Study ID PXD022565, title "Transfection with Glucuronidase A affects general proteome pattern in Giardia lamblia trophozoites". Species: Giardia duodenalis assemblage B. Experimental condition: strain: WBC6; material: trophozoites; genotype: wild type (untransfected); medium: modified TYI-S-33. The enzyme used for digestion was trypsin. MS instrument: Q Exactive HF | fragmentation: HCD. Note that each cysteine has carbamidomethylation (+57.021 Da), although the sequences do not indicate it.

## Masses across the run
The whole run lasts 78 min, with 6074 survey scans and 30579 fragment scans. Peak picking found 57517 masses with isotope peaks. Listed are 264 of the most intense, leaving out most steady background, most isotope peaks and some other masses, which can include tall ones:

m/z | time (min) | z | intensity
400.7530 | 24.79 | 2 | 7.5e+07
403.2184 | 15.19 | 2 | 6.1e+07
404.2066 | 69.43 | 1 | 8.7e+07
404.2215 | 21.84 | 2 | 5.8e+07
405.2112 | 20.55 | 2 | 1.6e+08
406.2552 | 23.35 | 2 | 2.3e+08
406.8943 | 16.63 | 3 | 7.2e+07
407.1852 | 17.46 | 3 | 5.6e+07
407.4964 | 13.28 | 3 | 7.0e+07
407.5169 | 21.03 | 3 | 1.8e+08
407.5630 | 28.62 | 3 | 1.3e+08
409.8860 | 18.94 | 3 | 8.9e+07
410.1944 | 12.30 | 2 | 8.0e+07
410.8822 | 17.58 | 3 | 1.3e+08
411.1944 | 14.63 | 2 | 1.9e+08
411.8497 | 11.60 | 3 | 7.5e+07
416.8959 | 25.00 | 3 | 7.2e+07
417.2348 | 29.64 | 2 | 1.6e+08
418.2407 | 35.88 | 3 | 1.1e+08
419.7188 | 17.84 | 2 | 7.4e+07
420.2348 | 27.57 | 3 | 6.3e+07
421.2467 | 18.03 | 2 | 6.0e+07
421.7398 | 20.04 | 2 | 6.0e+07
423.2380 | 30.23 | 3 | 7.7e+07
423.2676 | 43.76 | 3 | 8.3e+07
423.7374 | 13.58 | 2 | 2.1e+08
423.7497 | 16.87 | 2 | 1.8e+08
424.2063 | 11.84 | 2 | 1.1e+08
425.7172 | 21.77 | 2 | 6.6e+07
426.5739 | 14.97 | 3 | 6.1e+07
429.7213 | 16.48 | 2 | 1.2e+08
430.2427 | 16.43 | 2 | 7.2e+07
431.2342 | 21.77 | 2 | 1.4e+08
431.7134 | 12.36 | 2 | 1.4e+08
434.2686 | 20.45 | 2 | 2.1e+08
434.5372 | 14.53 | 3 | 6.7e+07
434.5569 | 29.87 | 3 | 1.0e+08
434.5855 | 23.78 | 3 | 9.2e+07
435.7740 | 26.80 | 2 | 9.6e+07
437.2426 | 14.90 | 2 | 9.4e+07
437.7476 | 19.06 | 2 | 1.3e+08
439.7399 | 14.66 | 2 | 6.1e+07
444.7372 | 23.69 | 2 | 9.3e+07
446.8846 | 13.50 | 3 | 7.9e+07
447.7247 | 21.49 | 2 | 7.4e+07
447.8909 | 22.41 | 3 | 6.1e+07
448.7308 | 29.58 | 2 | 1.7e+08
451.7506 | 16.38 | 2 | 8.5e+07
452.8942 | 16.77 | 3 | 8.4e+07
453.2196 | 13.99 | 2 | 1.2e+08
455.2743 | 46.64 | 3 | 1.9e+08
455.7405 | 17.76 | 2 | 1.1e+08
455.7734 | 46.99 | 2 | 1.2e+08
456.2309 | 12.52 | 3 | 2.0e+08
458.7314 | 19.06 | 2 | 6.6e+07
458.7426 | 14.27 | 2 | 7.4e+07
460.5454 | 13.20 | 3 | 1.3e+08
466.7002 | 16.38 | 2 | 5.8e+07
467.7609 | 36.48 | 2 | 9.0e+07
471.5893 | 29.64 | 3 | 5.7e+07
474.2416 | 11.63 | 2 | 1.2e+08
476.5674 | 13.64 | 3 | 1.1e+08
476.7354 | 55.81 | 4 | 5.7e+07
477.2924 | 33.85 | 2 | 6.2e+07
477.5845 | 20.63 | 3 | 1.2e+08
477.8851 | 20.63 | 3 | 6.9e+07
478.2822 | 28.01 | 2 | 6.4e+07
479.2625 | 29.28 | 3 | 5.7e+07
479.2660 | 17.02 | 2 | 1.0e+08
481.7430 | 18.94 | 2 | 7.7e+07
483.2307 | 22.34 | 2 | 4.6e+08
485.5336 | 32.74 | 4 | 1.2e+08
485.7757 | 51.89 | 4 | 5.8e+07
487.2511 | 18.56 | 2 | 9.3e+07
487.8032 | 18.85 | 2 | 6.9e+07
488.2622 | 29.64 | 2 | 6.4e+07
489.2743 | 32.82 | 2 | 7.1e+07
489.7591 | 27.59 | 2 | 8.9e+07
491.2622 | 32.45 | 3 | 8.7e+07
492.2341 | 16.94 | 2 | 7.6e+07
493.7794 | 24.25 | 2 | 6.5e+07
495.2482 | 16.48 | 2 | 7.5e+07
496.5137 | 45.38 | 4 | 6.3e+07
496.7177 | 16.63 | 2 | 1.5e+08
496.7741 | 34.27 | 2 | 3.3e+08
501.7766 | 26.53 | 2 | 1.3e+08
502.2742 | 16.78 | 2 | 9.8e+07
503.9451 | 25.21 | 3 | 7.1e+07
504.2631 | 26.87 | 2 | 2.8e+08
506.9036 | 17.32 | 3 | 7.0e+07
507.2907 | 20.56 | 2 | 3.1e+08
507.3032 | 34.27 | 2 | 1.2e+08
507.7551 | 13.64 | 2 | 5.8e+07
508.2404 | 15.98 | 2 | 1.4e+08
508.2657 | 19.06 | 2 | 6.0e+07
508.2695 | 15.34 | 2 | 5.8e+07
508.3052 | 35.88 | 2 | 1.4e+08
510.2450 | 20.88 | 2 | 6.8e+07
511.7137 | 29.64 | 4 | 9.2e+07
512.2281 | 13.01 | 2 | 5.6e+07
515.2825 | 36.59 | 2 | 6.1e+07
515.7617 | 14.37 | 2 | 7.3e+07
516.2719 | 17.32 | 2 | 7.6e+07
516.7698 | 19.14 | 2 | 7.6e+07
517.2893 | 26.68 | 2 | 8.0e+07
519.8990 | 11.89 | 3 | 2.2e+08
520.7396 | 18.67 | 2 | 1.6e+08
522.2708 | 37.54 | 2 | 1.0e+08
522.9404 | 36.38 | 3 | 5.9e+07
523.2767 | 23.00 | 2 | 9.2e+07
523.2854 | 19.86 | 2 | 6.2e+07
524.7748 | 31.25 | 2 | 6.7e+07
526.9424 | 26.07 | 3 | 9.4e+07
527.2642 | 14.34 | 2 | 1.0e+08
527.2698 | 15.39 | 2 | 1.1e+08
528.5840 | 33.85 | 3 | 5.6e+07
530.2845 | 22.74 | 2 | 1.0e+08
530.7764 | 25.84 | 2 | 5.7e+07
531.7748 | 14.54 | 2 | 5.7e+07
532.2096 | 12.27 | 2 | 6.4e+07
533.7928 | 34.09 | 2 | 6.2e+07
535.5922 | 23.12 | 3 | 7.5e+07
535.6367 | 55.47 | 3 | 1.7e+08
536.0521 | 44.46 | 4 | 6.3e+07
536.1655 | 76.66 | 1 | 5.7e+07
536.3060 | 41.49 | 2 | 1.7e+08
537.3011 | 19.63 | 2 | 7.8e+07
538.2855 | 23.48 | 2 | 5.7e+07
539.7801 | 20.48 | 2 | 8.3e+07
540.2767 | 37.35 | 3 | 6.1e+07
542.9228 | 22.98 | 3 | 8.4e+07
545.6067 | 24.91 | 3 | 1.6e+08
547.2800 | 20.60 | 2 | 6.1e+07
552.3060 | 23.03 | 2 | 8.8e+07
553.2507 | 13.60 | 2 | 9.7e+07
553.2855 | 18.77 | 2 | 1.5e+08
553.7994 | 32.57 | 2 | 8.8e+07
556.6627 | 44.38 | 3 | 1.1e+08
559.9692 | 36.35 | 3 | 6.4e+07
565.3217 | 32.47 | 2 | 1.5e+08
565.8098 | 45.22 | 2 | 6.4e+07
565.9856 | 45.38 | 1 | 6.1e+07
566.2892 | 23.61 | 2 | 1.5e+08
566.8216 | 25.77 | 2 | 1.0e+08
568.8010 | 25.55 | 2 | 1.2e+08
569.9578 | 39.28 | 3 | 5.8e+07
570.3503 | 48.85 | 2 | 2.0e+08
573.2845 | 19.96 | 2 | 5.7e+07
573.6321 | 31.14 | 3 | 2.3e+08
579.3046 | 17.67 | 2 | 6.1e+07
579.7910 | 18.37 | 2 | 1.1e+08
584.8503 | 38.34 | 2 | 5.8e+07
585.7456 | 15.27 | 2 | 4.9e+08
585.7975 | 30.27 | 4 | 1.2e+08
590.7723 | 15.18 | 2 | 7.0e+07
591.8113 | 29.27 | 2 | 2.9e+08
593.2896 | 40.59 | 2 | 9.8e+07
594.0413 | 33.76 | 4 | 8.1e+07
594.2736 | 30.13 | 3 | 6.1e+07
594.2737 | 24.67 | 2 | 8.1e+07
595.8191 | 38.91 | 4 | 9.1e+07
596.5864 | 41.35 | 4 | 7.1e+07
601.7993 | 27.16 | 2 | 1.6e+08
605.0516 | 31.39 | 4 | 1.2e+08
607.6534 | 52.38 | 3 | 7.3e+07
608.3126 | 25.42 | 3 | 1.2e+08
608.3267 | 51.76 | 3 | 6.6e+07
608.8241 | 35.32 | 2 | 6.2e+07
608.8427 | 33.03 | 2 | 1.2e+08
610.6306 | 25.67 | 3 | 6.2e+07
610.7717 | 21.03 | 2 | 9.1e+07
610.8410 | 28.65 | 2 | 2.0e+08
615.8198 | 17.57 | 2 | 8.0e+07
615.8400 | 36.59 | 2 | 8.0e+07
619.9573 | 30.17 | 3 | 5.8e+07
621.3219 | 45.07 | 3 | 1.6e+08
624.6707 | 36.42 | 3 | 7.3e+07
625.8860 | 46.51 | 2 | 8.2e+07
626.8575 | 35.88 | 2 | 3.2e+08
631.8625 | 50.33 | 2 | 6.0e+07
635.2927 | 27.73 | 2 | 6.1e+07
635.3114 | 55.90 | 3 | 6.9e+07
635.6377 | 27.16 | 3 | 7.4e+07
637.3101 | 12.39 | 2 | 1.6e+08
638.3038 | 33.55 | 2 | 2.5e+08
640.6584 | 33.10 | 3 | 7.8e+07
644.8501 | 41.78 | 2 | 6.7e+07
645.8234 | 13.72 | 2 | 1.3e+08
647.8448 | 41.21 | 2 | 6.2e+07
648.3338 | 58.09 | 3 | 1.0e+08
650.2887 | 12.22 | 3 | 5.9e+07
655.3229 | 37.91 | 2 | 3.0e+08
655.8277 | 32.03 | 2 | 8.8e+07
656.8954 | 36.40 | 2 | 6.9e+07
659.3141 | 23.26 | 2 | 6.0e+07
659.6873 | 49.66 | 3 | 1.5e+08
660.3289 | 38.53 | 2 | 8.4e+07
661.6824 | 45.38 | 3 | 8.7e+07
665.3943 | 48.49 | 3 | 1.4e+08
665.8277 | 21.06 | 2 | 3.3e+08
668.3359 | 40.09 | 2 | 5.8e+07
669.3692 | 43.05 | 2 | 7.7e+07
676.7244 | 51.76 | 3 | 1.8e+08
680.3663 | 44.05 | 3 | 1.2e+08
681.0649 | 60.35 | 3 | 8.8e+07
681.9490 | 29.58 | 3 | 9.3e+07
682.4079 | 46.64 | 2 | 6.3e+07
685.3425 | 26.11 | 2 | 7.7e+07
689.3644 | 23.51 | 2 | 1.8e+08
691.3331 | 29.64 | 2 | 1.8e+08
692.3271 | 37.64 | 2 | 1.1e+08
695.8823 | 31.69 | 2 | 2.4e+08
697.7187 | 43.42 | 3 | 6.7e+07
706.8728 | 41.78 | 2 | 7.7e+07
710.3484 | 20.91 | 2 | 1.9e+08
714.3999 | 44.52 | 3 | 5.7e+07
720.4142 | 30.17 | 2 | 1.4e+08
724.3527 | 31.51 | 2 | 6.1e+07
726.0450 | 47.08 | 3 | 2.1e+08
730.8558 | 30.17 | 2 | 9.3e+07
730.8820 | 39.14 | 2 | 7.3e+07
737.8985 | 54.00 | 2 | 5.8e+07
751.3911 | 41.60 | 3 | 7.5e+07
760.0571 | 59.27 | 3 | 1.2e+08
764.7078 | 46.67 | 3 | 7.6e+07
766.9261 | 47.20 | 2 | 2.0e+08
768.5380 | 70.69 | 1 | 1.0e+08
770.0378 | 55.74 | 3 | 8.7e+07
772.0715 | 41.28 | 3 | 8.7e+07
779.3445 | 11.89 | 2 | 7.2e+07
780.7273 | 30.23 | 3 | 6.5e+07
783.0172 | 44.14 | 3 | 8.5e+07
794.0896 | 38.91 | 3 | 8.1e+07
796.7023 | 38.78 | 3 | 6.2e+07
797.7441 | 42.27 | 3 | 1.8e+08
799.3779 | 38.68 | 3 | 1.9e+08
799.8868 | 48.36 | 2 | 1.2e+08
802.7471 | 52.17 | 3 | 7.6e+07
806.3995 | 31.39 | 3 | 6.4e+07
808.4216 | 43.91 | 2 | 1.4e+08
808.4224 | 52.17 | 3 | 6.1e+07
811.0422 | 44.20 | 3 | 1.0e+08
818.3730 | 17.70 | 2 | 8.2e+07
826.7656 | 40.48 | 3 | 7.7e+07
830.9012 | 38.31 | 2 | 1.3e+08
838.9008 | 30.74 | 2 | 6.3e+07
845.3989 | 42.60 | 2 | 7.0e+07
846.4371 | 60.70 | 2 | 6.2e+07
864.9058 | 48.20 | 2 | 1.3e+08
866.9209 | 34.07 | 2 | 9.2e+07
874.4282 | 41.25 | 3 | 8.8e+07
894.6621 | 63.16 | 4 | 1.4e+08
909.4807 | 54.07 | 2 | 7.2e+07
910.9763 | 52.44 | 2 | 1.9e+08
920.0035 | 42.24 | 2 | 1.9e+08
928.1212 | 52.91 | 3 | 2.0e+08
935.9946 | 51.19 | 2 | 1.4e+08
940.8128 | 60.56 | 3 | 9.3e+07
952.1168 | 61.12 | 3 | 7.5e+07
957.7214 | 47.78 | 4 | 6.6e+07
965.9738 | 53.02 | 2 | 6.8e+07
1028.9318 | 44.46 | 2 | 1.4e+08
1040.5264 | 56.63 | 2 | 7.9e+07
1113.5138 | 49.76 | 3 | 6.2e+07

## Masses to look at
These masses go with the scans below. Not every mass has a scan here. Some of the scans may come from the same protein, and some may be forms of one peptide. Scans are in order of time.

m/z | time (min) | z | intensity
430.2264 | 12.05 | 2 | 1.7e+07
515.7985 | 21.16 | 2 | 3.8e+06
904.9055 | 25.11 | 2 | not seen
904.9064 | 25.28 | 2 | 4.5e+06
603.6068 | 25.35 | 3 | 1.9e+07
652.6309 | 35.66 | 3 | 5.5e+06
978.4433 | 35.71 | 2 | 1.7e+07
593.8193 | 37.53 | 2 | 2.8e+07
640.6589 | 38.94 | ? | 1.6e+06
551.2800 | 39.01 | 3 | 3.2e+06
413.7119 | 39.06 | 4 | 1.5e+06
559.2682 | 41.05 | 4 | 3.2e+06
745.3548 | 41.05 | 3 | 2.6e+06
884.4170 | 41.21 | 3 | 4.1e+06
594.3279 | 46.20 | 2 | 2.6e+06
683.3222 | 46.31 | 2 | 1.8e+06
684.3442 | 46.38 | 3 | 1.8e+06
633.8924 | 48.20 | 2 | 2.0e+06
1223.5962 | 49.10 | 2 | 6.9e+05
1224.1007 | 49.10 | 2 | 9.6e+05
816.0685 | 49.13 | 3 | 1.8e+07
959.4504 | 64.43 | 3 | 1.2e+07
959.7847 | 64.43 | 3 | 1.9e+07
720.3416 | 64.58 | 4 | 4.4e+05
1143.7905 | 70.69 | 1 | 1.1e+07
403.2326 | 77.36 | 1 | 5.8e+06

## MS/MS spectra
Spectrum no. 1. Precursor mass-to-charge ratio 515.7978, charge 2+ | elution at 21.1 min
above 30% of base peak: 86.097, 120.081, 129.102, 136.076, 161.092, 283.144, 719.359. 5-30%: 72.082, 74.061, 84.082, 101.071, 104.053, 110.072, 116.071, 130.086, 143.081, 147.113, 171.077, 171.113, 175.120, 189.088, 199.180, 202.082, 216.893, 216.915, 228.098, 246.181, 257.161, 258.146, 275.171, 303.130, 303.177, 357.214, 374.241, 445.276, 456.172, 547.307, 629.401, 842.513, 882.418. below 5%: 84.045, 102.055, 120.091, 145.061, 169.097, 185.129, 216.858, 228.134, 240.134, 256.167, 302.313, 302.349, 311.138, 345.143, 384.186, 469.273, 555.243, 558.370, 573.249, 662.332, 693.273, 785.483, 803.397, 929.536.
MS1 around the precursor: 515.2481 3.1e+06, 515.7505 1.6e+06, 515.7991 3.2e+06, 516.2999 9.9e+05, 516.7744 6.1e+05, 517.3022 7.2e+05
Sequence: TSGGVALAVQK, probability 99%
Peak assignments: 72.08 (immonium V), 74.06 (a1), 84.05 (immonium Q-NH3), 84.08 (immonium K-NH3), 86.10 (immonium L/I), 101.07 (immonium Q), 129.10 (y1-H2O), 130.09 (y1-NH3), 147.11 (y1), 161.09 (a2), 171.08 (b2-H2O), 189.09 (b2), 202.08 (int. SGG), 228.10 (b3-H2O), 228.13 (int. GVA), 256.17 (int. ALA), 257.16 (y2-H2O), 258.15 (y2-NH3), 275.17 (y2), 303.13 (b4), 357.21 (y3-NH3), 374.24 (y3), 384.19 (b5-H2O), 445.28 (y4), 558.37 (y5), 629.40 (y6), 785.48 (y8), 842.51 (y9), 929.54 (y10)
Probable second peptide in the scan: FYGDATEVK (2+, m/z 515.25): 246.18 (y2), 311.14 (b2), 547.31 (y5), 662.33 (y6), 719.36 (y7), 882.42 (y8)

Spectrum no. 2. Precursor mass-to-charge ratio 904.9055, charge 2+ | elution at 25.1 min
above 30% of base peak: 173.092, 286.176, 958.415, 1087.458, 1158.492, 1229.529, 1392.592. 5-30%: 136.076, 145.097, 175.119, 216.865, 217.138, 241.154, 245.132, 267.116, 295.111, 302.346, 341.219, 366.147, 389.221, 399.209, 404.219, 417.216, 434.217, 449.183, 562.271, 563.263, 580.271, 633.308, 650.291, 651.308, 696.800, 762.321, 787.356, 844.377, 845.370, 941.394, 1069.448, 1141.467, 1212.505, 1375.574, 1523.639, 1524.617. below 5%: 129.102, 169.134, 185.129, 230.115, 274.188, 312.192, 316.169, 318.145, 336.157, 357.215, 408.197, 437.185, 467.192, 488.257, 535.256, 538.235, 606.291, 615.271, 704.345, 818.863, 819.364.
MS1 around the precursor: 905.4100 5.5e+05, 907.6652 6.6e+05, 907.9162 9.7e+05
Sequence: TALMYAAENGHSECVR, probability 99%
From: Protein 21.1 (QR46_0232, A0A132P0C5)
Peak assignments: 136.08 (immonium Y), 145.10 (a2), 173.09 (b2), 175.12 (y1), 185.13 (int. AL), 217.14 (int. LM-CO), 245.13 (int. LM), 267.12 (int. MY-CO), 274.19 (y2), 286.18 (b3), 295.11 (int. MY), 316.17 (int. ALM), 366.15 (int. MYA), 389.22 (a4), 399.21 (b4-H2O), 408.20 (int. LMY), 417.22 (b4), 434.22 (y3), 437.19 (int. MYAA), 562.27 (b5-H2O), 563.26 (y4), 615.27 (y11(2+)), 633.31 (b6-H2O), 650.29 (y5), 696.80 (y12(2+)), 704.35 (b7-H2O), 762.32 (y13(2+)), 787.36 (y6), 818.86 (y14(2+)), 819.36 (y14(2+) M+1), 844.38 (y7), 845.37 (y15-H2O(2+)), 941.39 (y8-NH3), 958.42 (y8), 1069.45 (y9-H2O), 1087.46 (y9), 1141.47 (y10-NH3), 1158.49 (y10), 1212.51 (y11-NH3), 1229.53 (y11), 1392.59 (y12), 1523.64 (y13)

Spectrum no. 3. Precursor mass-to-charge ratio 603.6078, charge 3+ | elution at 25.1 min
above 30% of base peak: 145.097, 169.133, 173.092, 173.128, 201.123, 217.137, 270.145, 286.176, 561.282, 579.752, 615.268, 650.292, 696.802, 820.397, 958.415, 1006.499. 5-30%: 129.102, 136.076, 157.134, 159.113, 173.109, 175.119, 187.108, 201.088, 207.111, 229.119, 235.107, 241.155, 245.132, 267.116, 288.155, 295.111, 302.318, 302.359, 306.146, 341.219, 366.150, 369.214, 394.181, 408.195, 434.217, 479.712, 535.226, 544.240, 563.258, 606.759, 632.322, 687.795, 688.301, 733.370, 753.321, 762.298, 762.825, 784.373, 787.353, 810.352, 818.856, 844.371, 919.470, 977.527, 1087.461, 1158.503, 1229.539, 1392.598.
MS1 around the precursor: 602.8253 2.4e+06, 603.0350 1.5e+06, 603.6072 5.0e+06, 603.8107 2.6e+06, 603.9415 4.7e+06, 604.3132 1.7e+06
The same neutral mass as scan 2, in a different charge state and at about the same time. Shared peaks include that scan's y8, y9, y10, y11, y11(2+), y12, y12(2+) and y14(2+).
Sequence: TALMYAAENGHSECVR, probability 99%
From: Protein 21.1 (QR46_0232, A0A132P0C5)
Peak assignments: 136.08 (immonium Y), 145.10 (a2), 173.09 (b2), 175.12 (y1), 201.09 (int. AE), 207.11 (int. YA-CO), 217.14 (int. LM-CO), 235.11 (int. YA), 245.13 (int. LM), 267.12 (int. MY-CO), 286.18 (b3), 295.11 (int. MY), 306.15 (int. YAA), 366.15 (int. MYA), 394.18 (y6(2+)), 408.20 (int. LMY), 434.22 (y3), 479.71 (y8(2+)), 535.23 (y9-H2O(2+)), 563.26 (y4), 579.75 (y10(2+)), 606.76 (y11-NH3(2+)), 615.27 (y11(2+)), 650.29 (y5), 687.80 (y12-H2O(2+)), 688.30 (b13(2+)), 696.80 (y12(2+)), 753.32 (y13-H2O(2+)), 787.35 (y6), 810.35 (y14-NH3(2+)), 818.86 (y14(2+)), 844.37 (y7), 958.42 (y8), 1087.46 (y9), 1158.50 (y10), 1229.54 (y11), 1392.60 (y12)

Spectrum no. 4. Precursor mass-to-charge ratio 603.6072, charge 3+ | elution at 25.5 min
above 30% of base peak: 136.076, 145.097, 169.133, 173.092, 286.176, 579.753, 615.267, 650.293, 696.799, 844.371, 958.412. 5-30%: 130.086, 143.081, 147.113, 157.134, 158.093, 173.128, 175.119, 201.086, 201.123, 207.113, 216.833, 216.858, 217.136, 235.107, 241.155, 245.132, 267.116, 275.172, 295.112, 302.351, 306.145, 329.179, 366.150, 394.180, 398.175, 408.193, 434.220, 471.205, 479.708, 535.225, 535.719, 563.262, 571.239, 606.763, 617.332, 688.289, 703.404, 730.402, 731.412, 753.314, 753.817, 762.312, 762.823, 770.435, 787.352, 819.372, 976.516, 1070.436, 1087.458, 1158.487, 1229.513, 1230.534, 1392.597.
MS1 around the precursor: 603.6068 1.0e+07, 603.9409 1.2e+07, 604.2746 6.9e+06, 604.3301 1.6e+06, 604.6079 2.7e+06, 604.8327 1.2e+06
The same precursor as scan 3 and at about the same time. Recurring here: that scan's y8(2+), y9, y10, y10(2+), y11, y11(2+), y12 and y12(2+).
Sequence: TALMYAAENGHSECVR, probability 99%
From: Protein 21.1 (QR46_0232, A0A132P0C5)
Peak assignments: 136.08 (immonium Y), 143.08 (int. AA), 145.10 (a2), 158.09 (y1-NH3), 173.09 (b2), 175.12 (y1), 201.09 (int. AE), 207.11 (int. YA-CO), 217.14 (int. LM-CO), 235.11 (int. YA), 245.13 (int. LM), 267.12 (int. MY-CO), 286.18 (b3), 295.11 (int. MY), 306.15 (int. YAA), 366.15 (int. MYA), 394.18 (y6(2+)), 408.19 (int. LMY), 434.22 (y3), 471.21 (y8-NH3(2+)), 479.71 (y8(2+)), 535.23 (y9-H2O(2+)), 535.72 (y9-NH3(2+)), 563.26 (y4), 571.24 (y10-NH3(2+)), 579.75 (y10(2+)), 606.76 (y11-NH3(2+)), 615.27 (y11(2+)), 650.29 (y5), 688.29 (b13(2+)), 696.80 (y12(2+)), 753.31 (y13-H2O(2+)), 753.82 (y13-NH3(2+)), 762.31 (y13(2+)), 787.35 (y6), 844.37 (y7), 958.41 (y8), 1070.44 (y9-NH3), 1087.46 (y9), 1158.49 (y10), 1229.51 (y11), 1392.60 (y12)

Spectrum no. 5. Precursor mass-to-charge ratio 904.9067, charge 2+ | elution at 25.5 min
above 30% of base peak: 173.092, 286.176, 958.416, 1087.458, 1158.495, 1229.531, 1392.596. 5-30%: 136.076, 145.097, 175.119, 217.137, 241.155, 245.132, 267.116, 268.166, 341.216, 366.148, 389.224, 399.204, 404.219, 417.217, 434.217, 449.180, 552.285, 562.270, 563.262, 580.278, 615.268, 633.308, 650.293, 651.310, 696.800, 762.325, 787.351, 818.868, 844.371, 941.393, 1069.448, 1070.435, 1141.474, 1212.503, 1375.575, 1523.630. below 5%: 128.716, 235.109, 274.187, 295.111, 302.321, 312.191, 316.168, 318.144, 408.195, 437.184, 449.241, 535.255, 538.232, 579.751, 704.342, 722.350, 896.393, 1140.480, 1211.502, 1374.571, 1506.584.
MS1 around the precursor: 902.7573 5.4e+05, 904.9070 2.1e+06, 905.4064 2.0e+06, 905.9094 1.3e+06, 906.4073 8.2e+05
The same neutral mass as scan 4, at another charge and at about the same time. Recurring here: that scan's y9, y10, y10(2+), y11, y11(2+), y12, y12(2+) and y13(2+).
Sequence: TALMYAAENGHSECVR, probability 99%
From: Protein 21.1 (QR46_0232, A0A132P0C5)
Peak assignments: 136.08 (immonium Y), 145.10 (a2), 173.09 (b2), 175.12 (y1), 217.14 (int. LM-CO), 235.11 (int. YA), 245.13 (int. LM), 267.12 (int. MY-CO), 268.17 (b3-H2O), 274.19 (y2), 286.18 (b3), 295.11 (int. MY), 316.17 (int. ALM), 366.15 (int. MYA), 389.22 (a4), 399.20 (b4-H2O), 408.20 (int. LMY), 417.22 (b4), 434.22 (y3), 437.18 (int. MYAA), 552.29 (a5), 562.27 (b5-H2O), 563.26 (y4), 579.75 (y10(2+)), 580.28 (b5), 615.27 (y11(2+)), 633.31 (b6-H2O), 650.29 (y5), 651.31 (b6), 696.80 (y12(2+)), 704.34 (b7-H2O), 722.35 (b7), 762.33 (y13(2+)), 787.35 (y6), 818.87 (y14(2+)), 844.37 (y7), 896.39 (parent-NH3(2+)), 941.39 (y8-NH3), 958.42 (y8), 1069.45 (y9-H2O), 1070.44 (y9-NH3), 1087.46 (y9), 1140.48 (y10-H2O), 1141.47 (y10-NH3), 1158.50 (y10), 1212.50 (y11-NH3), 1229.53 (y11), 1392.60 (y12), 1523.63 (y13)

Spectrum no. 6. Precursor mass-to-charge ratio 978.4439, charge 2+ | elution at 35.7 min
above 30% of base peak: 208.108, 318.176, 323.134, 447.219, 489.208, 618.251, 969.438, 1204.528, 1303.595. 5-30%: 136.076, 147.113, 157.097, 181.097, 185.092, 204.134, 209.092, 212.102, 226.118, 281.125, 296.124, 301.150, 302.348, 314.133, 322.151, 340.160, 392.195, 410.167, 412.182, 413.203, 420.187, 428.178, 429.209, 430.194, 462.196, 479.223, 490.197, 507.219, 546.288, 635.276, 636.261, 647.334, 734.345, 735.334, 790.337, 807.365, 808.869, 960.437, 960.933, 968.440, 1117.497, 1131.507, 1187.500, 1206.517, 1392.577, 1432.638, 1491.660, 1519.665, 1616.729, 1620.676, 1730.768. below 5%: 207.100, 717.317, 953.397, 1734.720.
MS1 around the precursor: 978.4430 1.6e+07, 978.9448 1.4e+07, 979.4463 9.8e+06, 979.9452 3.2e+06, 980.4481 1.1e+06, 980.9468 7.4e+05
Sequence: QPNPSEVSFYCTVENGK, probability 99%
Peak assignments: 136.08 (immonium Y), 147.11 (y1), 157.10 (int. PS-CO), 185.09 (int. PS), 204.13 (y2), 208.11 (b2-H2O), 209.09 (b2-NH3), 212.10 (int. PN), 226.12 (b2), 296.12 (int. PSE-H2O), 301.15 (y3-NH3), 314.13 (int. PSE), 318.18 (y3), 322.15 (b3-H2O), 323.13 (b3-NH3), 340.16 (b3), 413.20 (int. PSEV), 420.19 (b4-NH3), 428.18 (int. NPSE), 429.21 (y4-H2O), 430.19 (y4-NH3), 447.22 (y4), 490.20 (int. CTVE), 507.22 (b5-NH3), 546.29 (y5), 635.28 (b6-H2O), 636.26 (b6-NH3), 647.33 (y6), 734.35 (b7-H2O), 735.33 (b7-NH3), 790.34 (y7-NH3), 807.37 (y7), 808.87 (y14(2+)), 953.40 (y8-NH3), 968.44 (b9-H2O), 969.44 (parent-H2O(2+)), 1117.50 (y9), 1131.51 (b10-H2O), 1187.50 (y10-NH3), 1204.53 (y10), 1303.60 (y11), 1392.58 (b12-H2O), 1432.64 (y12), 1491.66 (b13-H2O), 1519.67 (y13), 1616.73 (y14), 1730.77 (y15)

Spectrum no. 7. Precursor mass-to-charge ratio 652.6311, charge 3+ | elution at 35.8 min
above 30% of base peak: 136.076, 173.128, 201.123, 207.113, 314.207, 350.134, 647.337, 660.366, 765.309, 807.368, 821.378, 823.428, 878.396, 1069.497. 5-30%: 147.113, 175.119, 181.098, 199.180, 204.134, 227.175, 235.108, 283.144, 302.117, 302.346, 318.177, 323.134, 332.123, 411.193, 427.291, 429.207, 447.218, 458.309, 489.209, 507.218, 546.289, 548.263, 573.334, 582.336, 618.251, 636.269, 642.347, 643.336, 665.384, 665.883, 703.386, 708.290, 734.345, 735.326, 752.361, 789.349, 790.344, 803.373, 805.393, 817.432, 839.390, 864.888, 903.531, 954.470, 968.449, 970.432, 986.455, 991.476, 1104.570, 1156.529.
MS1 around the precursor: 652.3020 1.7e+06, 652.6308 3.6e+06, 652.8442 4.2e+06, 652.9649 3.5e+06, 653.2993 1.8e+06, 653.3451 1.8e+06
The same neutral mass as scan 6, at another charge and at about the same time. The peaks in common include scan 6's y1, y2, y3, y4, y5, y6 and y7.
Sequence: QPNPSEVSFYCTVENGK, probability 99%
Peak assignments: 136.08 (immonium Y), 147.11 (y1), 204.13 (y2), 318.18 (y3), 323.13 (b3-NH3), 429.21 (y4-H2O), 447.22 (y4), 507.22 (b5-NH3), 546.29 (y5), 636.27 (b6-NH3), 647.34 (y6), 734.35 (b7-H2O), 735.33 (b7-NH3), 752.36 (b7), 789.35 (y7-H2O), 790.34 (y7-NH3), 807.37 (y7), 821.38 (b8-H2O), 839.39 (b8), 968.45 (b9-H2O), 970.43 (y8), 986.46 (b9)

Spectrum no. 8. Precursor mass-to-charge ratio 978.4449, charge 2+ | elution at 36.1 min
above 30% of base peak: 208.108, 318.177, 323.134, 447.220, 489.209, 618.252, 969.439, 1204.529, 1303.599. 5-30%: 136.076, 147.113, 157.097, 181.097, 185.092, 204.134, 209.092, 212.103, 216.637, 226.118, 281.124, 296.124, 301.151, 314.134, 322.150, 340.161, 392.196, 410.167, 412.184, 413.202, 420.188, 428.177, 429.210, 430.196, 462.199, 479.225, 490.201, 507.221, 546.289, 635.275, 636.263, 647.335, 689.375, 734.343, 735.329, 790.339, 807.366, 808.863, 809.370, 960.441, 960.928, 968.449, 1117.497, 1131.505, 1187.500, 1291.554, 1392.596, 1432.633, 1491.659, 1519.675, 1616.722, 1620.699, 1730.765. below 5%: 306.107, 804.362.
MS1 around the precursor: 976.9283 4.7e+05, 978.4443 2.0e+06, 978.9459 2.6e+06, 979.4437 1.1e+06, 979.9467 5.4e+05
The same precursor as scan 6 and at about the same time. Shared peaks include scan 6's y9, y10, y11, y12, y13, y14, y14(2+) and y15.
Sequence: QPNPSEVSFYCTVENGK, probability 99%
Peak assignments: 136.08 (immonium Y), 147.11 (y1), 157.10 (int. PS-CO), 185.09 (int. PS), 204.13 (y2), 208.11 (b2-H2O), 209.09 (b2-NH3), 212.10 (int. PN), 226.12 (b2), 296.12 (int. PSE-H2O), 301.15 (y3-NH3), 314.13 (int. PSE), 318.18 (y3), 322.15 (b3-H2O), 323.13 (b3-NH3), 340.16 (b3), 413.20 (int. PSEV), 420.19 (b4-NH3), 428.18 (int. NPSE), 429.21 (y4-H2O), 430.20 (y4-NH3), 447.22 (y4), 507.22 (b5-NH3), 546.29 (y5), 635.28 (b6-H2O), 636.26 (b6-NH3), 647.34 (y6), 734.34 (b7-H2O), 735.33 (b7-NH3), 790.34 (y7-NH3), 807.37 (y7), 808.86 (y14(2+)), 809.37 (y14(2+) M+1), 968.45 (b9-H2O), 969.44 (parent-H2O(2+)), 1117.50 (y9), 1131.51 (b10-H2O), 1187.50 (y10-NH3), 1204.53 (y10), 1303.60 (y11), 1392.60 (b12-H2O), 1432.63 (y12), 1491.66 (b13-H2O), 1519.68 (y13), 1616.72 (y14), 1620.70 (b14-H2O), 1730.77 (y15)

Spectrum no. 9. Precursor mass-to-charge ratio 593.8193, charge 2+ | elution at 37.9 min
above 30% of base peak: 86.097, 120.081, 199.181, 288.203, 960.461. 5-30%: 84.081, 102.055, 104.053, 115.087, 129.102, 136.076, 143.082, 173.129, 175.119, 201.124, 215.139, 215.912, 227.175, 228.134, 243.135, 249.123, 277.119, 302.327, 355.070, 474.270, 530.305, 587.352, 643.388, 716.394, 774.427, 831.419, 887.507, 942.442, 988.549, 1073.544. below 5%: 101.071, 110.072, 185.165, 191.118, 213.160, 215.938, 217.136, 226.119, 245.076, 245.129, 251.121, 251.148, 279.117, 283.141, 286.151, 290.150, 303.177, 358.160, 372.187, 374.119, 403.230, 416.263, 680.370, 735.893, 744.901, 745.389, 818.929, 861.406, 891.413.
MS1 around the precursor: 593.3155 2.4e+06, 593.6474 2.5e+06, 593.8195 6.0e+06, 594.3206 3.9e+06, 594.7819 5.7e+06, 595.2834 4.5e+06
Sequence: ILEDEIADLR, probability 99%
Peak assignments: 86.10 (immonium L/I), 102.06 (immonium E), 175.12 (y1), 199.18 (a2), 215.14 (int. LE-CO), 227.18 (b2), 243.14 (int. LE), 245.08 (int. ED), 288.20 (y2), 358.16 (int. LED), 374.12 (int. EDE), 403.23 (y3), 474.27 (y4), 587.35 (y5), 716.39 (y6), 831.42 (y7), 960.46 (y8), 1073.54 (y9)

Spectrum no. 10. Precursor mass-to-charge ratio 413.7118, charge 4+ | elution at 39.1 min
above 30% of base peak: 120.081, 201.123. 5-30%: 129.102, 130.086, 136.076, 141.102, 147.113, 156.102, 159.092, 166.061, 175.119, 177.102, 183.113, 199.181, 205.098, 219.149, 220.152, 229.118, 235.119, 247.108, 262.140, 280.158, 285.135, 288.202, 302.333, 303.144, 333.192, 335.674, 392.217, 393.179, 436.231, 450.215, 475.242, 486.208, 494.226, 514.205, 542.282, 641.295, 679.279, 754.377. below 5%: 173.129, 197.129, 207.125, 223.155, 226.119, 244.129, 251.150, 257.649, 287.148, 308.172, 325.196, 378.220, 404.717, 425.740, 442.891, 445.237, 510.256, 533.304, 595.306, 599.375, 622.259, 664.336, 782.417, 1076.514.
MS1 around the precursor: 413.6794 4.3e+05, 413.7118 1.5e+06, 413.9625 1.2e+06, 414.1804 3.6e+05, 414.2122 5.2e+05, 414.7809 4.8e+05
Sequence: DIPHLGHQLFTMDK, probability 99%
Peak assignments: 120.08 (immonium F), 129.10 (y1-H2O), 130.09 (y1-NH3), 147.11 (y1), 201.12 (a2), 207.13 (int. PH-CO), 223.16 (int. HL-CO), 229.12 (b2), 235.12 (int. PH), 244.13 (y2-H2O), 251.15 (int. HL), 262.14 (y2), 308.17 (int. HLG), 393.18 (y3), 436.23 (int. LGHQ), 442.89 (y11(3+)), 475.24 (y12(3+)), 494.23 (y4), 510.26 (y8(2+)), 542.28 (int. PHLGH), 595.31 (y10(2+)), 641.30 (y5), 754.38 (y6), 1076.51 (y9)

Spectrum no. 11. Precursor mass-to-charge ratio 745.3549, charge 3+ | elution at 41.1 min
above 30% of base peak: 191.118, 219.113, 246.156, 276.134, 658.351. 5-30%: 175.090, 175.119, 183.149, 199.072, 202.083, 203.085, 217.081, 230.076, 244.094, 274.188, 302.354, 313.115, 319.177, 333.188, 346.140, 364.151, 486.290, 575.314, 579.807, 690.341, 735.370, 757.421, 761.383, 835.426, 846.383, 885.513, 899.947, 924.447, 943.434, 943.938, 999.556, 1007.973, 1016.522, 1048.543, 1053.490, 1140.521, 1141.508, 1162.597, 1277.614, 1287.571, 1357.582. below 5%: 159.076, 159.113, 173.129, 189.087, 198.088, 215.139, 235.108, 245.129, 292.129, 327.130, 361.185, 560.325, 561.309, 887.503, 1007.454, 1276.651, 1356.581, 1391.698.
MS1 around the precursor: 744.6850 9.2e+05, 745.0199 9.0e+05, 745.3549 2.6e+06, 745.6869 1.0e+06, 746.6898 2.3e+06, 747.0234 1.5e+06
Sequence: FAGASEFMDNYNKVPSIDAR picked at isotope +2, probability 99%
Peak assignments: 159.08 (int. AS), 175.12 (y1), 189.09 (int. SE-CO), 191.12 (a2), 199.07 (int. SE-H2O), 202.08 (int. DN-CO), 217.08 (int. SE), 219.11 (b2), 230.08 (int. DN), 246.16 (y2), 276.13 (b3), 346.14 (int. SEF-H2O), 361.19 (y3), 364.15 (int. SEF), 658.35 (y6), 757.42 (y7), 885.51 (y8), 943.43 (y16(2+)), 943.94 (y16(2+) M+1), 999.56 (y9), 1276.65 (y11), 1391.70 (y12)

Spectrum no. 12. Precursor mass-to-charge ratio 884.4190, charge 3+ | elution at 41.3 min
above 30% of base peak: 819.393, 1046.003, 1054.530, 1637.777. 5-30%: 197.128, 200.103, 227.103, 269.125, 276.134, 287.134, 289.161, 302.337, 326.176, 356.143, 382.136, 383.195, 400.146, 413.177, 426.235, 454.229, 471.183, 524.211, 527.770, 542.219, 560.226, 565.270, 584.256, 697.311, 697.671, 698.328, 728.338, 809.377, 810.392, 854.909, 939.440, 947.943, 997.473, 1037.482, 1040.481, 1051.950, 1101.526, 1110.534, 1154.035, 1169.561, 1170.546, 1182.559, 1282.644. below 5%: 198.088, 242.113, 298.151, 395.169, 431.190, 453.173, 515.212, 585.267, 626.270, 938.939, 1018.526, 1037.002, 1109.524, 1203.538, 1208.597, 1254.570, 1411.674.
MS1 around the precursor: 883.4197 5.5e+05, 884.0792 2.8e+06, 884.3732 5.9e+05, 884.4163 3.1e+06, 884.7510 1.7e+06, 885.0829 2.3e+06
Sequence: AAGSGSEPVEGAPEEIDPTKYFENR picked at isotope +1, probability 99%
Peak assignments: 197.13 (int. PV), 200.10 (b3), 227.10 (int. EP), 269.13 (b4-H2O), 287.13 (b4), 289.16 (y2), 356.14 (int. PEE), 383.20 (int. PVEG), 413.18 (b6-H2O), 431.19 (b6), 454.23 (int. PVEGA), 527.77 (y8(2+)), 542.22 (b7-H2O), 560.23 (b7), 565.27 (y4), 584.26 (int. PEEID), 728.34 (y5), 810.39 (y13-H2O(2+)), 819.39 (y13(2+)), 854.91 (y14(2+)), 938.94 (y16-H2O(2+)), 939.44 (y16-NH3(2+)), 947.94 (y16(2+)), 997.47 (y17(2+)), 1037.00 (y18-H2O(2+)), 1037.48 (y18-NH3(2+)), 1046.00 (y18(2+)), 1054.53 (y8), 1101.53 (y19-H2O(2+)), 1110.53 (y19(2+)), 1154.04 (y20(2+)), 1169.56 (y9), 1182.56 (y21(2+)), 1254.57 (y23(2+)), 1282.64 (y10), 1411.67 (y11), 1637.78 (y13)

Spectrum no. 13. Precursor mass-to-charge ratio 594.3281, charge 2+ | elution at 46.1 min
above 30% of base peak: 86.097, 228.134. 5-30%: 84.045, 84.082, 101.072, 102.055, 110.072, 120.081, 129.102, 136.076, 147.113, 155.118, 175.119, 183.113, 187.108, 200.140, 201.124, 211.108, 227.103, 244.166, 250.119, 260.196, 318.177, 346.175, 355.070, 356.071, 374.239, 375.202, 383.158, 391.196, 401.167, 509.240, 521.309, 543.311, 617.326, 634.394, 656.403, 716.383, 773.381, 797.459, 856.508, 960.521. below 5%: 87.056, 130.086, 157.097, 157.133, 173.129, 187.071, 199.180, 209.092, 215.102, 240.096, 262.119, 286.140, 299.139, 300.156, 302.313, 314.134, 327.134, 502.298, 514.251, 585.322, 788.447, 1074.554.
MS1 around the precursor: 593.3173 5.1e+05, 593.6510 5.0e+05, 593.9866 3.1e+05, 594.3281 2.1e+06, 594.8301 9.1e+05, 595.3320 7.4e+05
Sequence: LNYYLFNLK, probability 99%
From: Glycylpeptide N-tetradecanoyltransferase (QR46_0901, A0A132NYF3)
Peak assignments: 84.08 (immonium K-NH3), 86.10 (immonium L/I), 87.06 (immonium N), 120.08 (immonium F), 129.10 (y1-H2O), 130.09 (y1-NH3), 136.08 (immonium Y), 147.11 (y1), 200.14 (a2), 211.11 (b2-NH3), 228.13 (b2), 260.20 (y2), 262.12 (int. FN), 299.14 (int. YY-CO), 327.13 (int. YY), 374.24 (y3), 375.20 (int. LFN), 391.20 (b3), 521.31 (y4), 585.32 (parent-H2O(2+)), 634.39 (y5), 797.46 (y6), 960.52 (y7), 1074.55 (y8)

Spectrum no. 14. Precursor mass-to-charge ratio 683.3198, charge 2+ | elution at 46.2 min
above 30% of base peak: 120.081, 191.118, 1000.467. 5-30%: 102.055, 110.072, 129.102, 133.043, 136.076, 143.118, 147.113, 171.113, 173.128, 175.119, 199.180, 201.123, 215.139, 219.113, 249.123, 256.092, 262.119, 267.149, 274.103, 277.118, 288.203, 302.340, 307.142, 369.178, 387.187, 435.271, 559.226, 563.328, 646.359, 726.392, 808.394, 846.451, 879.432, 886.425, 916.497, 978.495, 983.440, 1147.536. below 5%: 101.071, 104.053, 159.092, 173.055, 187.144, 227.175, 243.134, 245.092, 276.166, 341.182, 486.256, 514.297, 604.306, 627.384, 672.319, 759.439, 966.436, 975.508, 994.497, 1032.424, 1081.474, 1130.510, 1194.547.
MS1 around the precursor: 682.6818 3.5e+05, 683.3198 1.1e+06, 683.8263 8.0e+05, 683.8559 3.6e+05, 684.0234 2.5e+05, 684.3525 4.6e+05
Sequence: AFFNCYQFLR, probability 90%
Peak assignments: 101.07 (immonium Q), 120.08 (immonium F), 133.04 (immonium C(cam)), 136.08 (immonium Y), 175.12 (y1), 191.12 (a2), 219.11 (b2), 262.12 (int. FN), 288.20 (y2), 435.27 (y3), 563.33 (y4), 726.39 (y5), 886.43 (y6), 983.44 (y7-NH3), 1000.47 (y7), 1130.51 (y8-NH3), 1147.54 (y8)

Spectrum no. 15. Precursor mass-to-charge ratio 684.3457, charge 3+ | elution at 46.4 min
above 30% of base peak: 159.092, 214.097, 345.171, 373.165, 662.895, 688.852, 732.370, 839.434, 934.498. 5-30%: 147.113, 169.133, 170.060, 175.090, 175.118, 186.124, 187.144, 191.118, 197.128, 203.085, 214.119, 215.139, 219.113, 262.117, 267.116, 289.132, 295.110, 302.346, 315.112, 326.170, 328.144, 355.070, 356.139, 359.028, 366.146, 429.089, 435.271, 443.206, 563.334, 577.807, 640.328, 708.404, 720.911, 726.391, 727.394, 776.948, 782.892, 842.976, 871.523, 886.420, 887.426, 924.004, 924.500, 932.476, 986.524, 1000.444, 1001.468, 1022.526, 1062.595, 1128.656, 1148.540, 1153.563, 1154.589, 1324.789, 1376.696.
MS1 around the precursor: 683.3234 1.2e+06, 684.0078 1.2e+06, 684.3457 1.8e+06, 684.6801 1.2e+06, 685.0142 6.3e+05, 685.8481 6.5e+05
Sequence: WWLTSPGCKPEYSLGIR picked at isotope +1, probability 99%
From: Glycylpeptide N-tetradecanoyltransferase (QR46_0901, A0A132NYF3)
Peak assignments: 159.09 (immonium W), 175.12 (y1), 315.11 (int. PGC), 345.17 (a2), 373.17 (b2), 443.21 (int. PGCK), 640.33 (y11(2+)), 688.85 (y12(2+)), 708.40 (y6), 732.37 (y13(2+)), 782.89 (y14(2+)), 839.43 (y15(2+)), 932.48 (y16(2+)), 934.50 (y8), 1062.60 (y9), 1376.70 (y12)

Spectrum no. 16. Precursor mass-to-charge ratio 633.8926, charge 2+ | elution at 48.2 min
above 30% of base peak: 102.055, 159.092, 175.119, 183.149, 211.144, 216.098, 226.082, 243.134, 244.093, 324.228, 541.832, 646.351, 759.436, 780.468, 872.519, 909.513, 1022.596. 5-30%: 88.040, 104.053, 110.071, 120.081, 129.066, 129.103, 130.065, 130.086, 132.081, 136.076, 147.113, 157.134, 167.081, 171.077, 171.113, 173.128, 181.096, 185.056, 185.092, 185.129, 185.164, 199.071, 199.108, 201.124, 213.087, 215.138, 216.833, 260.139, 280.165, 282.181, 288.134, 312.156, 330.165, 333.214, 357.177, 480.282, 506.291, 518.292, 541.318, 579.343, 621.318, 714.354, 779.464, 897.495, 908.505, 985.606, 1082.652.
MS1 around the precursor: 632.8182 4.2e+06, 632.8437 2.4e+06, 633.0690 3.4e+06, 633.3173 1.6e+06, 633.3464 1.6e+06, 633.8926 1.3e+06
Sequence: LAPLLIQEITR, probability 99%
From: Glycylpeptide N-tetradecanoyltransferase (QR46_0901, A0A132NYF3)
Peak assignments: 102.06 (immonium E), 157.13 (a2), 175.12 (y1), 185.13 (b2), 282.18 (b3), 324.23 (int. PLL), 518.29 (y4), 541.83 (y9(2+)), 646.35 (y5), 759.44 (y6), 872.52 (y7), 985.61 (y8), 1082.65 (y9)
Probable second peptide in the scan: NELESLVFSVK (2+, m/z 632.84): 147.11 (y1), 244.09 (b2), 333.21 (y3), 357.18 (b3), 480.28 (y4), 779.46 (y7), 908.51 (y8)

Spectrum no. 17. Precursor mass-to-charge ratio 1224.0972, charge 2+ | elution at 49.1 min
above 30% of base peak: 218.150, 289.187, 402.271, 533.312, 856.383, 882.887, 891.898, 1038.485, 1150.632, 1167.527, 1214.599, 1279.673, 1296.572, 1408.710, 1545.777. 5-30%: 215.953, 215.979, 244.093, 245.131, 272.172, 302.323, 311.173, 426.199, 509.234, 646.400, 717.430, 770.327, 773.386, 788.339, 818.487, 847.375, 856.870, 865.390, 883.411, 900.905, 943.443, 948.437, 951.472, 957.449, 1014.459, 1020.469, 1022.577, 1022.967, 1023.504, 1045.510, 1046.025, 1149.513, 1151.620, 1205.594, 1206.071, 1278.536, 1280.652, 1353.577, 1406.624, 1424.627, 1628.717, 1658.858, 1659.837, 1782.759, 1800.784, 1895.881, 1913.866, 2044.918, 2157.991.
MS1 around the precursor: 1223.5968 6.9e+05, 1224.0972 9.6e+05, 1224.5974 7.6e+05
Sequence: EGGLSTNELHEEGAGFTALMLAAK picked at isotope +1, probability 99%
From: Protein 21.1 (QR46_0232, A0A132P0C5)
Peak assignments: 218.15 (y2), 244.09 (b3), 245.13 (int. LM), 289.19 (y3), 402.27 (y4), 426.20 (b5-H2O), 509.23 (int. ELHE), 533.31 (y5), 646.40 (y6), 717.43 (y7), 770.33 (b8-H2O), 773.39 (y15(2+)), 788.34 (b8), 818.49 (y8), 856.38 (b17-H2O(2+)), 856.87 (b17-NH3(2+)), 865.39 (b17(2+)), 883.41 (b9-H2O), 891.90 (b18-H2O(2+)), 900.91 (b18(2+)), 948.44 (b19-H2O(2+)), 951.47 (y18(2+)), 957.45 (b19(2+)), 1014.46 (b20-NH3(2+)), 1020.47 (b10-H2O), 1022.58 (y10), 1022.97 (b20(2+)), 1038.49 (b10), 1045.51 (y20(2+)), 1149.51 (b11-H2O), 1150.63 (y12), 1167.53 (b11), 1214.60 (parent-H2O(2+)), 1279.67 (y13), 1296.57 (b12), 1353.58 (b13), 1406.62 (b14-H2O), 1408.71 (y14), 1424.63 (b14), 1545.78 (y15), 1628.72 (b16), 1658.86 (y16), 1800.78 (b18), 1895.88 (b19-H2O), 1913.87 (b19), 2044.92 (b20), 2157.99 (b21)

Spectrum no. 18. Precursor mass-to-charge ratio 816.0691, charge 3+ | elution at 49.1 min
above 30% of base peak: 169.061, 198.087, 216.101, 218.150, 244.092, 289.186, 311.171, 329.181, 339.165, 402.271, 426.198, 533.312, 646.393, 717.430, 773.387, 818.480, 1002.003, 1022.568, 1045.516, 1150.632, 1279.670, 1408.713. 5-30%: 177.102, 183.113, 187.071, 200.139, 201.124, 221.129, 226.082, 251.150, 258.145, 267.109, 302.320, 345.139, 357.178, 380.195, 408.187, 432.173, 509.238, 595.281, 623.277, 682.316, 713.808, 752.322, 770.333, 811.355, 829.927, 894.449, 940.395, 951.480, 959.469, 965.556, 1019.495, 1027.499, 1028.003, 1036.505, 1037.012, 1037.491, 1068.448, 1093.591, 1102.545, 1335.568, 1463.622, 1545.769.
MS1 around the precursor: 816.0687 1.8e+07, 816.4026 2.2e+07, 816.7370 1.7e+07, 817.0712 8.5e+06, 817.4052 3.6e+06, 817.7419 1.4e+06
Sequence: EGGLSTNELHEEGAGFTALMLAAK, probability 99%
From: Protein 21.1 (QR46_0232, A0A132P0C5)
Peak assignments: 169.06 (b2-H2O), 187.07 (b2), 200.14 (y2-H2O), 201.12 (y2-NH3), 216.10 (a3), 218.15 (y2), 226.08 (b3-H2O), 244.09 (b3), 251.15 (int. LH), 258.15 (int. GLS), 267.11 (int. HE), 289.19 (y3), 329.18 (a4), 339.17 (b4-H2O), 345.14 (int. TNE), 357.18 (b4), 380.20 (int. ELH), 402.27 (y4), 426.20 (b5-H2O), 432.17 (int. STNE), 509.24 (int. ELHE), 533.31 (y5), 646.39 (y6), 717.43 (y7), 770.33 (b8-H2O), 773.39 (y15(2+)), 818.48 (y8), 829.93 (y16(2+)), 894.45 (y17(2+)), 951.48 (y18(2+)), 965.56 (y9), 1002.00 (y19(2+)), 1022.57 (y10), 1036.51 (y20-H2O(2+)), 1037.01 (y20-NH3(2+)), 1045.52 (y20(2+)), 1093.59 (y11), 1150.63 (y12), 1279.67 (y13), 1335.57 (b13-H2O), 1408.71 (y14), 1463.62 (b15-H2O), 1545.77 (y15)

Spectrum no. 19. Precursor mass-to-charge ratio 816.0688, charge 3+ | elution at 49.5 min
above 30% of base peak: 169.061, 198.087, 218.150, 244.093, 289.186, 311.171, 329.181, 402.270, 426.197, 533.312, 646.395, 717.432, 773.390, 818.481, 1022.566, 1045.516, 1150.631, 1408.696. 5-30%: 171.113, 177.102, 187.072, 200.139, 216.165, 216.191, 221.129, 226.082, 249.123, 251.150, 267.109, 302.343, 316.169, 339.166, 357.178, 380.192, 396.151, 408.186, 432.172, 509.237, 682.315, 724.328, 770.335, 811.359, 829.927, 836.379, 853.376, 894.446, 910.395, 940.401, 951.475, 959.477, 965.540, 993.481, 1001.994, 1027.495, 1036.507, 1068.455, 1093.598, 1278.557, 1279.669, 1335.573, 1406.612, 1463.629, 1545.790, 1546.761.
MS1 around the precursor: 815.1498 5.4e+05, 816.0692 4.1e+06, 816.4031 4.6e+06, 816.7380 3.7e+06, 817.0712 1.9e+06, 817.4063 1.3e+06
Same precursor as scan 18 and at about the same time. Shared peaks include that scan's y14, y15, y15(2+), y16(2+), y17(2+), y18(2+), y19(2+) and y20(2+).
Sequence: EGGLSTNELHEEGAGFTALMLAAK, probability 99%
From: Protein 21.1 (QR46_0232, A0A132P0C5)
Peak assignments: 169.06 (b2-H2O), 171.11 (int. GL), 187.07 (b2), 200.14 (y2-H2O), 218.15 (y2), 221.13 (int. FT-CO), 226.08 (b3-H2O), 244.09 (b3), 249.12 (int. FT), 251.15 (int. LH), 267.11 (int. HE), 289.19 (y3), 316.17 (int. ALM), 329.18 (a4), 339.17 (b4-H2O), 357.18 (b4), 380.19 (int. ELH), 396.15 (int. HEE), 402.27 (y4), 426.20 (b5-H2O), 432.17 (int. STNE), 509.24 (int. ELHE), 533.31 (y5), 646.40 (y6), 717.43 (y7), 770.34 (b8-H2O), 773.39 (y15(2+)), 818.48 (y8), 829.93 (y16(2+)), 894.45 (y17(2+)), 951.48 (y18(2+)), 965.54 (y9), 993.48 (y19-NH3(2+)), 1001.99 (y19(2+)), 1022.57 (y10), 1036.51 (y20-H2O(2+)), 1045.52 (y20(2+)), 1093.60 (y11), 1150.63 (y12), 1278.56 (b12-H2O), 1279.67 (y13), 1335.57 (b13-H2O), 1406.61 (b14-H2O), 1408.70 (y14), 1463.63 (b15-H2O), 1545.79 (y15)

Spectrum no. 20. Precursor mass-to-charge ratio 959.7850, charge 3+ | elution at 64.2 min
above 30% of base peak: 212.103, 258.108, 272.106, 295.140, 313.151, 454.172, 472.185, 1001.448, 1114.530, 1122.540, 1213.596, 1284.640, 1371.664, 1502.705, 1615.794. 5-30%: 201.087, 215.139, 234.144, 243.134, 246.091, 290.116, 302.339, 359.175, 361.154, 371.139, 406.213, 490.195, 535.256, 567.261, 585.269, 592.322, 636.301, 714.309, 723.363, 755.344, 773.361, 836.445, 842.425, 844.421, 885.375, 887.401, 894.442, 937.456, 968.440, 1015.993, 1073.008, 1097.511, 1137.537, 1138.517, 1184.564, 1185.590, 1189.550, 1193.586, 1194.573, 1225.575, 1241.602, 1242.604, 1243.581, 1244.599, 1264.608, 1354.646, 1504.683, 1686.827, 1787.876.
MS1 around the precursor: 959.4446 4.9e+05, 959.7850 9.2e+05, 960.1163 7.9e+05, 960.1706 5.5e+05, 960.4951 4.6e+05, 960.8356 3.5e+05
Sequence: EAGMTLENGWTALMSAVLNNHTECVK picked at isotope +1, probability 99%
From: Protein 21.1 (QR46_0232, A0A132P0C5)
Peak assignments: 201.09 (b2), 215.14 (int. TL), 243.13 (int. LE), 258.11 (b3), 272.11 (int. GMT-H2O), 290.12 (int. GMT), 361.15 (int. AGMT), 371.14 (b4-H2O), 406.21 (y3), 472.19 (b5-H2O), 490.20 (b5), 535.26 (y4), 585.27 (b6-H2O), 636.30 (y5), 714.31 (b7-H2O), 755.34 (y6-H2O), 773.36 (y6), 885.38 (b9-H2O), 887.40 (y7), 894.44 (y16(2+)), 1001.45 (y8), 1015.99 (y18(2+)), 1073.01 (y19(2+)), 1097.51 (y9-NH3), 1114.53 (y9), 1137.54 (y20(2+)), 1213.60 (y10), 1244.60 (y22(2+)), 1284.64 (y11), 1354.65 (y12-NH3), 1371.66 (y12), 1502.71 (y13), 1615.79 (y14), 1686.83 (y15), 1787.88 (y16)

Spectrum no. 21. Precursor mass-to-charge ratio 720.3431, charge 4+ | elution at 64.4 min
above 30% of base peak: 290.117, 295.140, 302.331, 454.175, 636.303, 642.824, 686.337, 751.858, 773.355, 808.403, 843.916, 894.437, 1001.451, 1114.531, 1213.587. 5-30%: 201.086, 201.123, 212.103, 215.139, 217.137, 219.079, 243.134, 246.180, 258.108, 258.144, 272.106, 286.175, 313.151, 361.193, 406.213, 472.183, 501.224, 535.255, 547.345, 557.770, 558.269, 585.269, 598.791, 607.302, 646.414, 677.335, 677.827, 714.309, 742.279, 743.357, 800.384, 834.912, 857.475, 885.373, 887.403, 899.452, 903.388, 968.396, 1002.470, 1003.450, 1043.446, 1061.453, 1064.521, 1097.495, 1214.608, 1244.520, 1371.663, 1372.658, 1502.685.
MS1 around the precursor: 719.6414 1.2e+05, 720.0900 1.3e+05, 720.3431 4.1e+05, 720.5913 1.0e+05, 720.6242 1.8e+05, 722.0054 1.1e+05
Sequence: EAGMTLENGWTALMSAVLNNHTECVK picked at isotope +2, probability 98%
From: Protein 21.1 (QR46_0232, A0A132P0C5)
Peak assignments: 201.09 (b2), 215.14 (int. TL), 219.08 (int. MS), 243.13 (int. LE), 246.18 (y2), 258.11 (b3), 258.14 (int. SAV), 272.11 (int. GMT-H2O), 286.18 (int. TAL), 290.12 (int. GMT), 406.21 (y3), 472.18 (b5-H2O), 501.22 (y8(2+)), 535.26 (y4), 557.77 (y9(2+)), 558.27 (y9(2+) M+1), 585.27 (b6-H2O), 598.79 (y10-NH3(2+)), 607.30 (y10(2+)), 636.30 (y5), 642.82 (y11(2+)), 677.34 (y12-H2O(2+)), 677.83 (y12-NH3(2+)), 686.34 (y12(2+)), 714.31 (b7-H2O), 743.36 (y13-NH3(2+)), 751.86 (y13(2+)), 773.36 (y6), 808.40 (y14(2+)), 834.91 (y15-H2O(2+)), 843.92 (y15(2+)), 885.37 (b9-H2O), 887.40 (y7), 894.44 (y16(2+)), 903.39 (b9), 1001.45 (y8), 1097.50 (y9-NH3), 1114.53 (y9), 1213.59 (y10), 1244.52 (b12-NH3), 1371.66 (y12), 1372.66 (y12 M+1), 1502.69 (y13)

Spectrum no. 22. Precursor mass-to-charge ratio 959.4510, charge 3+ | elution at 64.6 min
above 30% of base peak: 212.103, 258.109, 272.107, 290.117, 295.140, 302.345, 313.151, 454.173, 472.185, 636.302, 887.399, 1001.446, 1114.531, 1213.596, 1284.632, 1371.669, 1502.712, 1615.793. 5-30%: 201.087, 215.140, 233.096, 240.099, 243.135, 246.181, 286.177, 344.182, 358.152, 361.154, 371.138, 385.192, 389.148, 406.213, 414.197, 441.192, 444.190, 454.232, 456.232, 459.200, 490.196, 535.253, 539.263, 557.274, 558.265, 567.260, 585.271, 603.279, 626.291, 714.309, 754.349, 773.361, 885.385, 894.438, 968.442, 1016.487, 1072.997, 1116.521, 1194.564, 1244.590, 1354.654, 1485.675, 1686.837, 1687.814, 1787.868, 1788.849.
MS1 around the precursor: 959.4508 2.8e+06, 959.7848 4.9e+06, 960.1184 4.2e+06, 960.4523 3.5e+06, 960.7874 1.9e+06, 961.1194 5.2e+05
Sequence: EAGMTLENGWTALMSAVLNNHTECVK, probability 99%
From: Protein 21.1 (QR46_0232, A0A132P0C5)
Peak assignments: 201.09 (b2), 215.14 (int. TL), 233.10 (int. MT), 240.10 (b3-H2O), 243.14 (int. LE), 246.18 (y2), 258.11 (b3), 272.11 (int. GMT-H2O), 286.18 (int. TAL), 290.12 (int. GMT), 344.18 (int. TLE), 358.15 (int. NGW), 361.15 (a4), 371.14 (b4-H2O), 389.15 (b4), 406.21 (y3), 414.20 (int. LENG), 459.20 (int. NGWT), 472.19 (b5-H2O), 490.20 (b5), 535.25 (y4), 585.27 (b6-H2O), 603.28 (b6), 636.30 (y5), 714.31 (b7-H2O), 773.36 (y6), 885.39 (b9-H2O), 887.40 (y7), 894.44 (y16(2+)), 1001.45 (y8), 1114.53 (y9), 1213.60 (y10), 1244.59 (y22(2+)), 1284.63 (y11), 1354.65 (y12-NH3), 1371.67 (y12), 1485.68 (y13-NH3), 1502.71 (y13), 1615.79 (y14), 1686.84 (y15), 1787.87 (y16)

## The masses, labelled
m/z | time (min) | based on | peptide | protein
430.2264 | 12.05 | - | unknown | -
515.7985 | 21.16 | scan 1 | TSGGVALAVQK | -
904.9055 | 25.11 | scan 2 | TALMYAAENGHSECVR | Protein 21.1 (A0A132P0C5)
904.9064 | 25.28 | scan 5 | TALMYAAENGHSECVR | Protein 21.1 (A0A132P0C5)
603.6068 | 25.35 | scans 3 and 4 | TALMYAAENGHSECVR | Protein 21.1 (A0A132P0C5)
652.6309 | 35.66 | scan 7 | QPNPSEVSFYCTVENGK | -
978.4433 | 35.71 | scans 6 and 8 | QPNPSEVSFYCTVENGK | -
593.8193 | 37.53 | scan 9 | ILEDEIADLR | -
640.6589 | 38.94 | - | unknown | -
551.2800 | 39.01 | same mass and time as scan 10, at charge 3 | DIPHLGHQLFTMDK | -
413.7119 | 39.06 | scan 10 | DIPHLGHQLFTMDK | -
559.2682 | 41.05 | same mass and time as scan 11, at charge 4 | FAGASEFMDNYNKVPSIDAR picked at isotope +2 | -
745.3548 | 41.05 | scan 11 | FAGASEFMDNYNKVPSIDAR picked at isotope +2 | -
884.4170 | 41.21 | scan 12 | AAGSGSEPVEGAPEEIDPTKYFENR picked at isotope +1 | -
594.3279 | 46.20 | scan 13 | LNYYLFNLK | Glycylpeptide N-tetradecanoyltransferase (A0A132NYF3)
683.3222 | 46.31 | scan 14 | AFFNCYQFLR | -
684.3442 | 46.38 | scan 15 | WWLTSPGCKPEYSLGIR picked at isotope +1 | Glycylpeptide N-tetradecanoyltransferase (A0A132NYF3)
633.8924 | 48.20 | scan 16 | LAPLLIQEITR | Glycylpeptide N-tetradecanoyltransferase (A0A132NYF3)
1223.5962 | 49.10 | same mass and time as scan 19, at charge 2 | EGGLSTNELHEEGAGFTALMLAAK | Protein 21.1 (A0A132P0C5)
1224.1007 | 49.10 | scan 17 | EGGLSTNELHEEGAGFTALMLAAK picked at isotope +1 | Protein 21.1 (A0A132P0C5)
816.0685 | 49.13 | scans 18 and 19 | EGGLSTNELHEEGAGFTALMLAAK | Protein 21.1 (A0A132P0C5)
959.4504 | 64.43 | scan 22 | EAGMTLENGWTALMSAVLNNHTECVK | Protein 21.1 (A0A132P0C5)
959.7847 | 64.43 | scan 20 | EAGMTLENGWTALMSAVLNNHTECVK picked at isotope +1 | Protein 21.1 (A0A132P0C5)
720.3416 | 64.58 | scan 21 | EAGMTLENGWTALMSAVLNNHTECVK picked at isotope +2 | Protein 21.1 (A0A132P0C5)
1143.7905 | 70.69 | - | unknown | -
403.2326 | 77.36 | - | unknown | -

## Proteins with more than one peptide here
- Scans 2, 3, 4, 5, 17, 18, 19, 20, 21 and 22: 3 peptides of Protein 21.1 (QR46_0232, A0A132P0C5). These scans cover residues 669-684, 690-715 and 721-744 of its 786 residues.
- Scans 13, 15 and 16: 3 peptides of Glycylpeptide N-tetradecanoyltransferase (QR46_0901, A0A132NYF3). These scans cover residues 91-107, 162-172 and 387-395 of its 409 residues.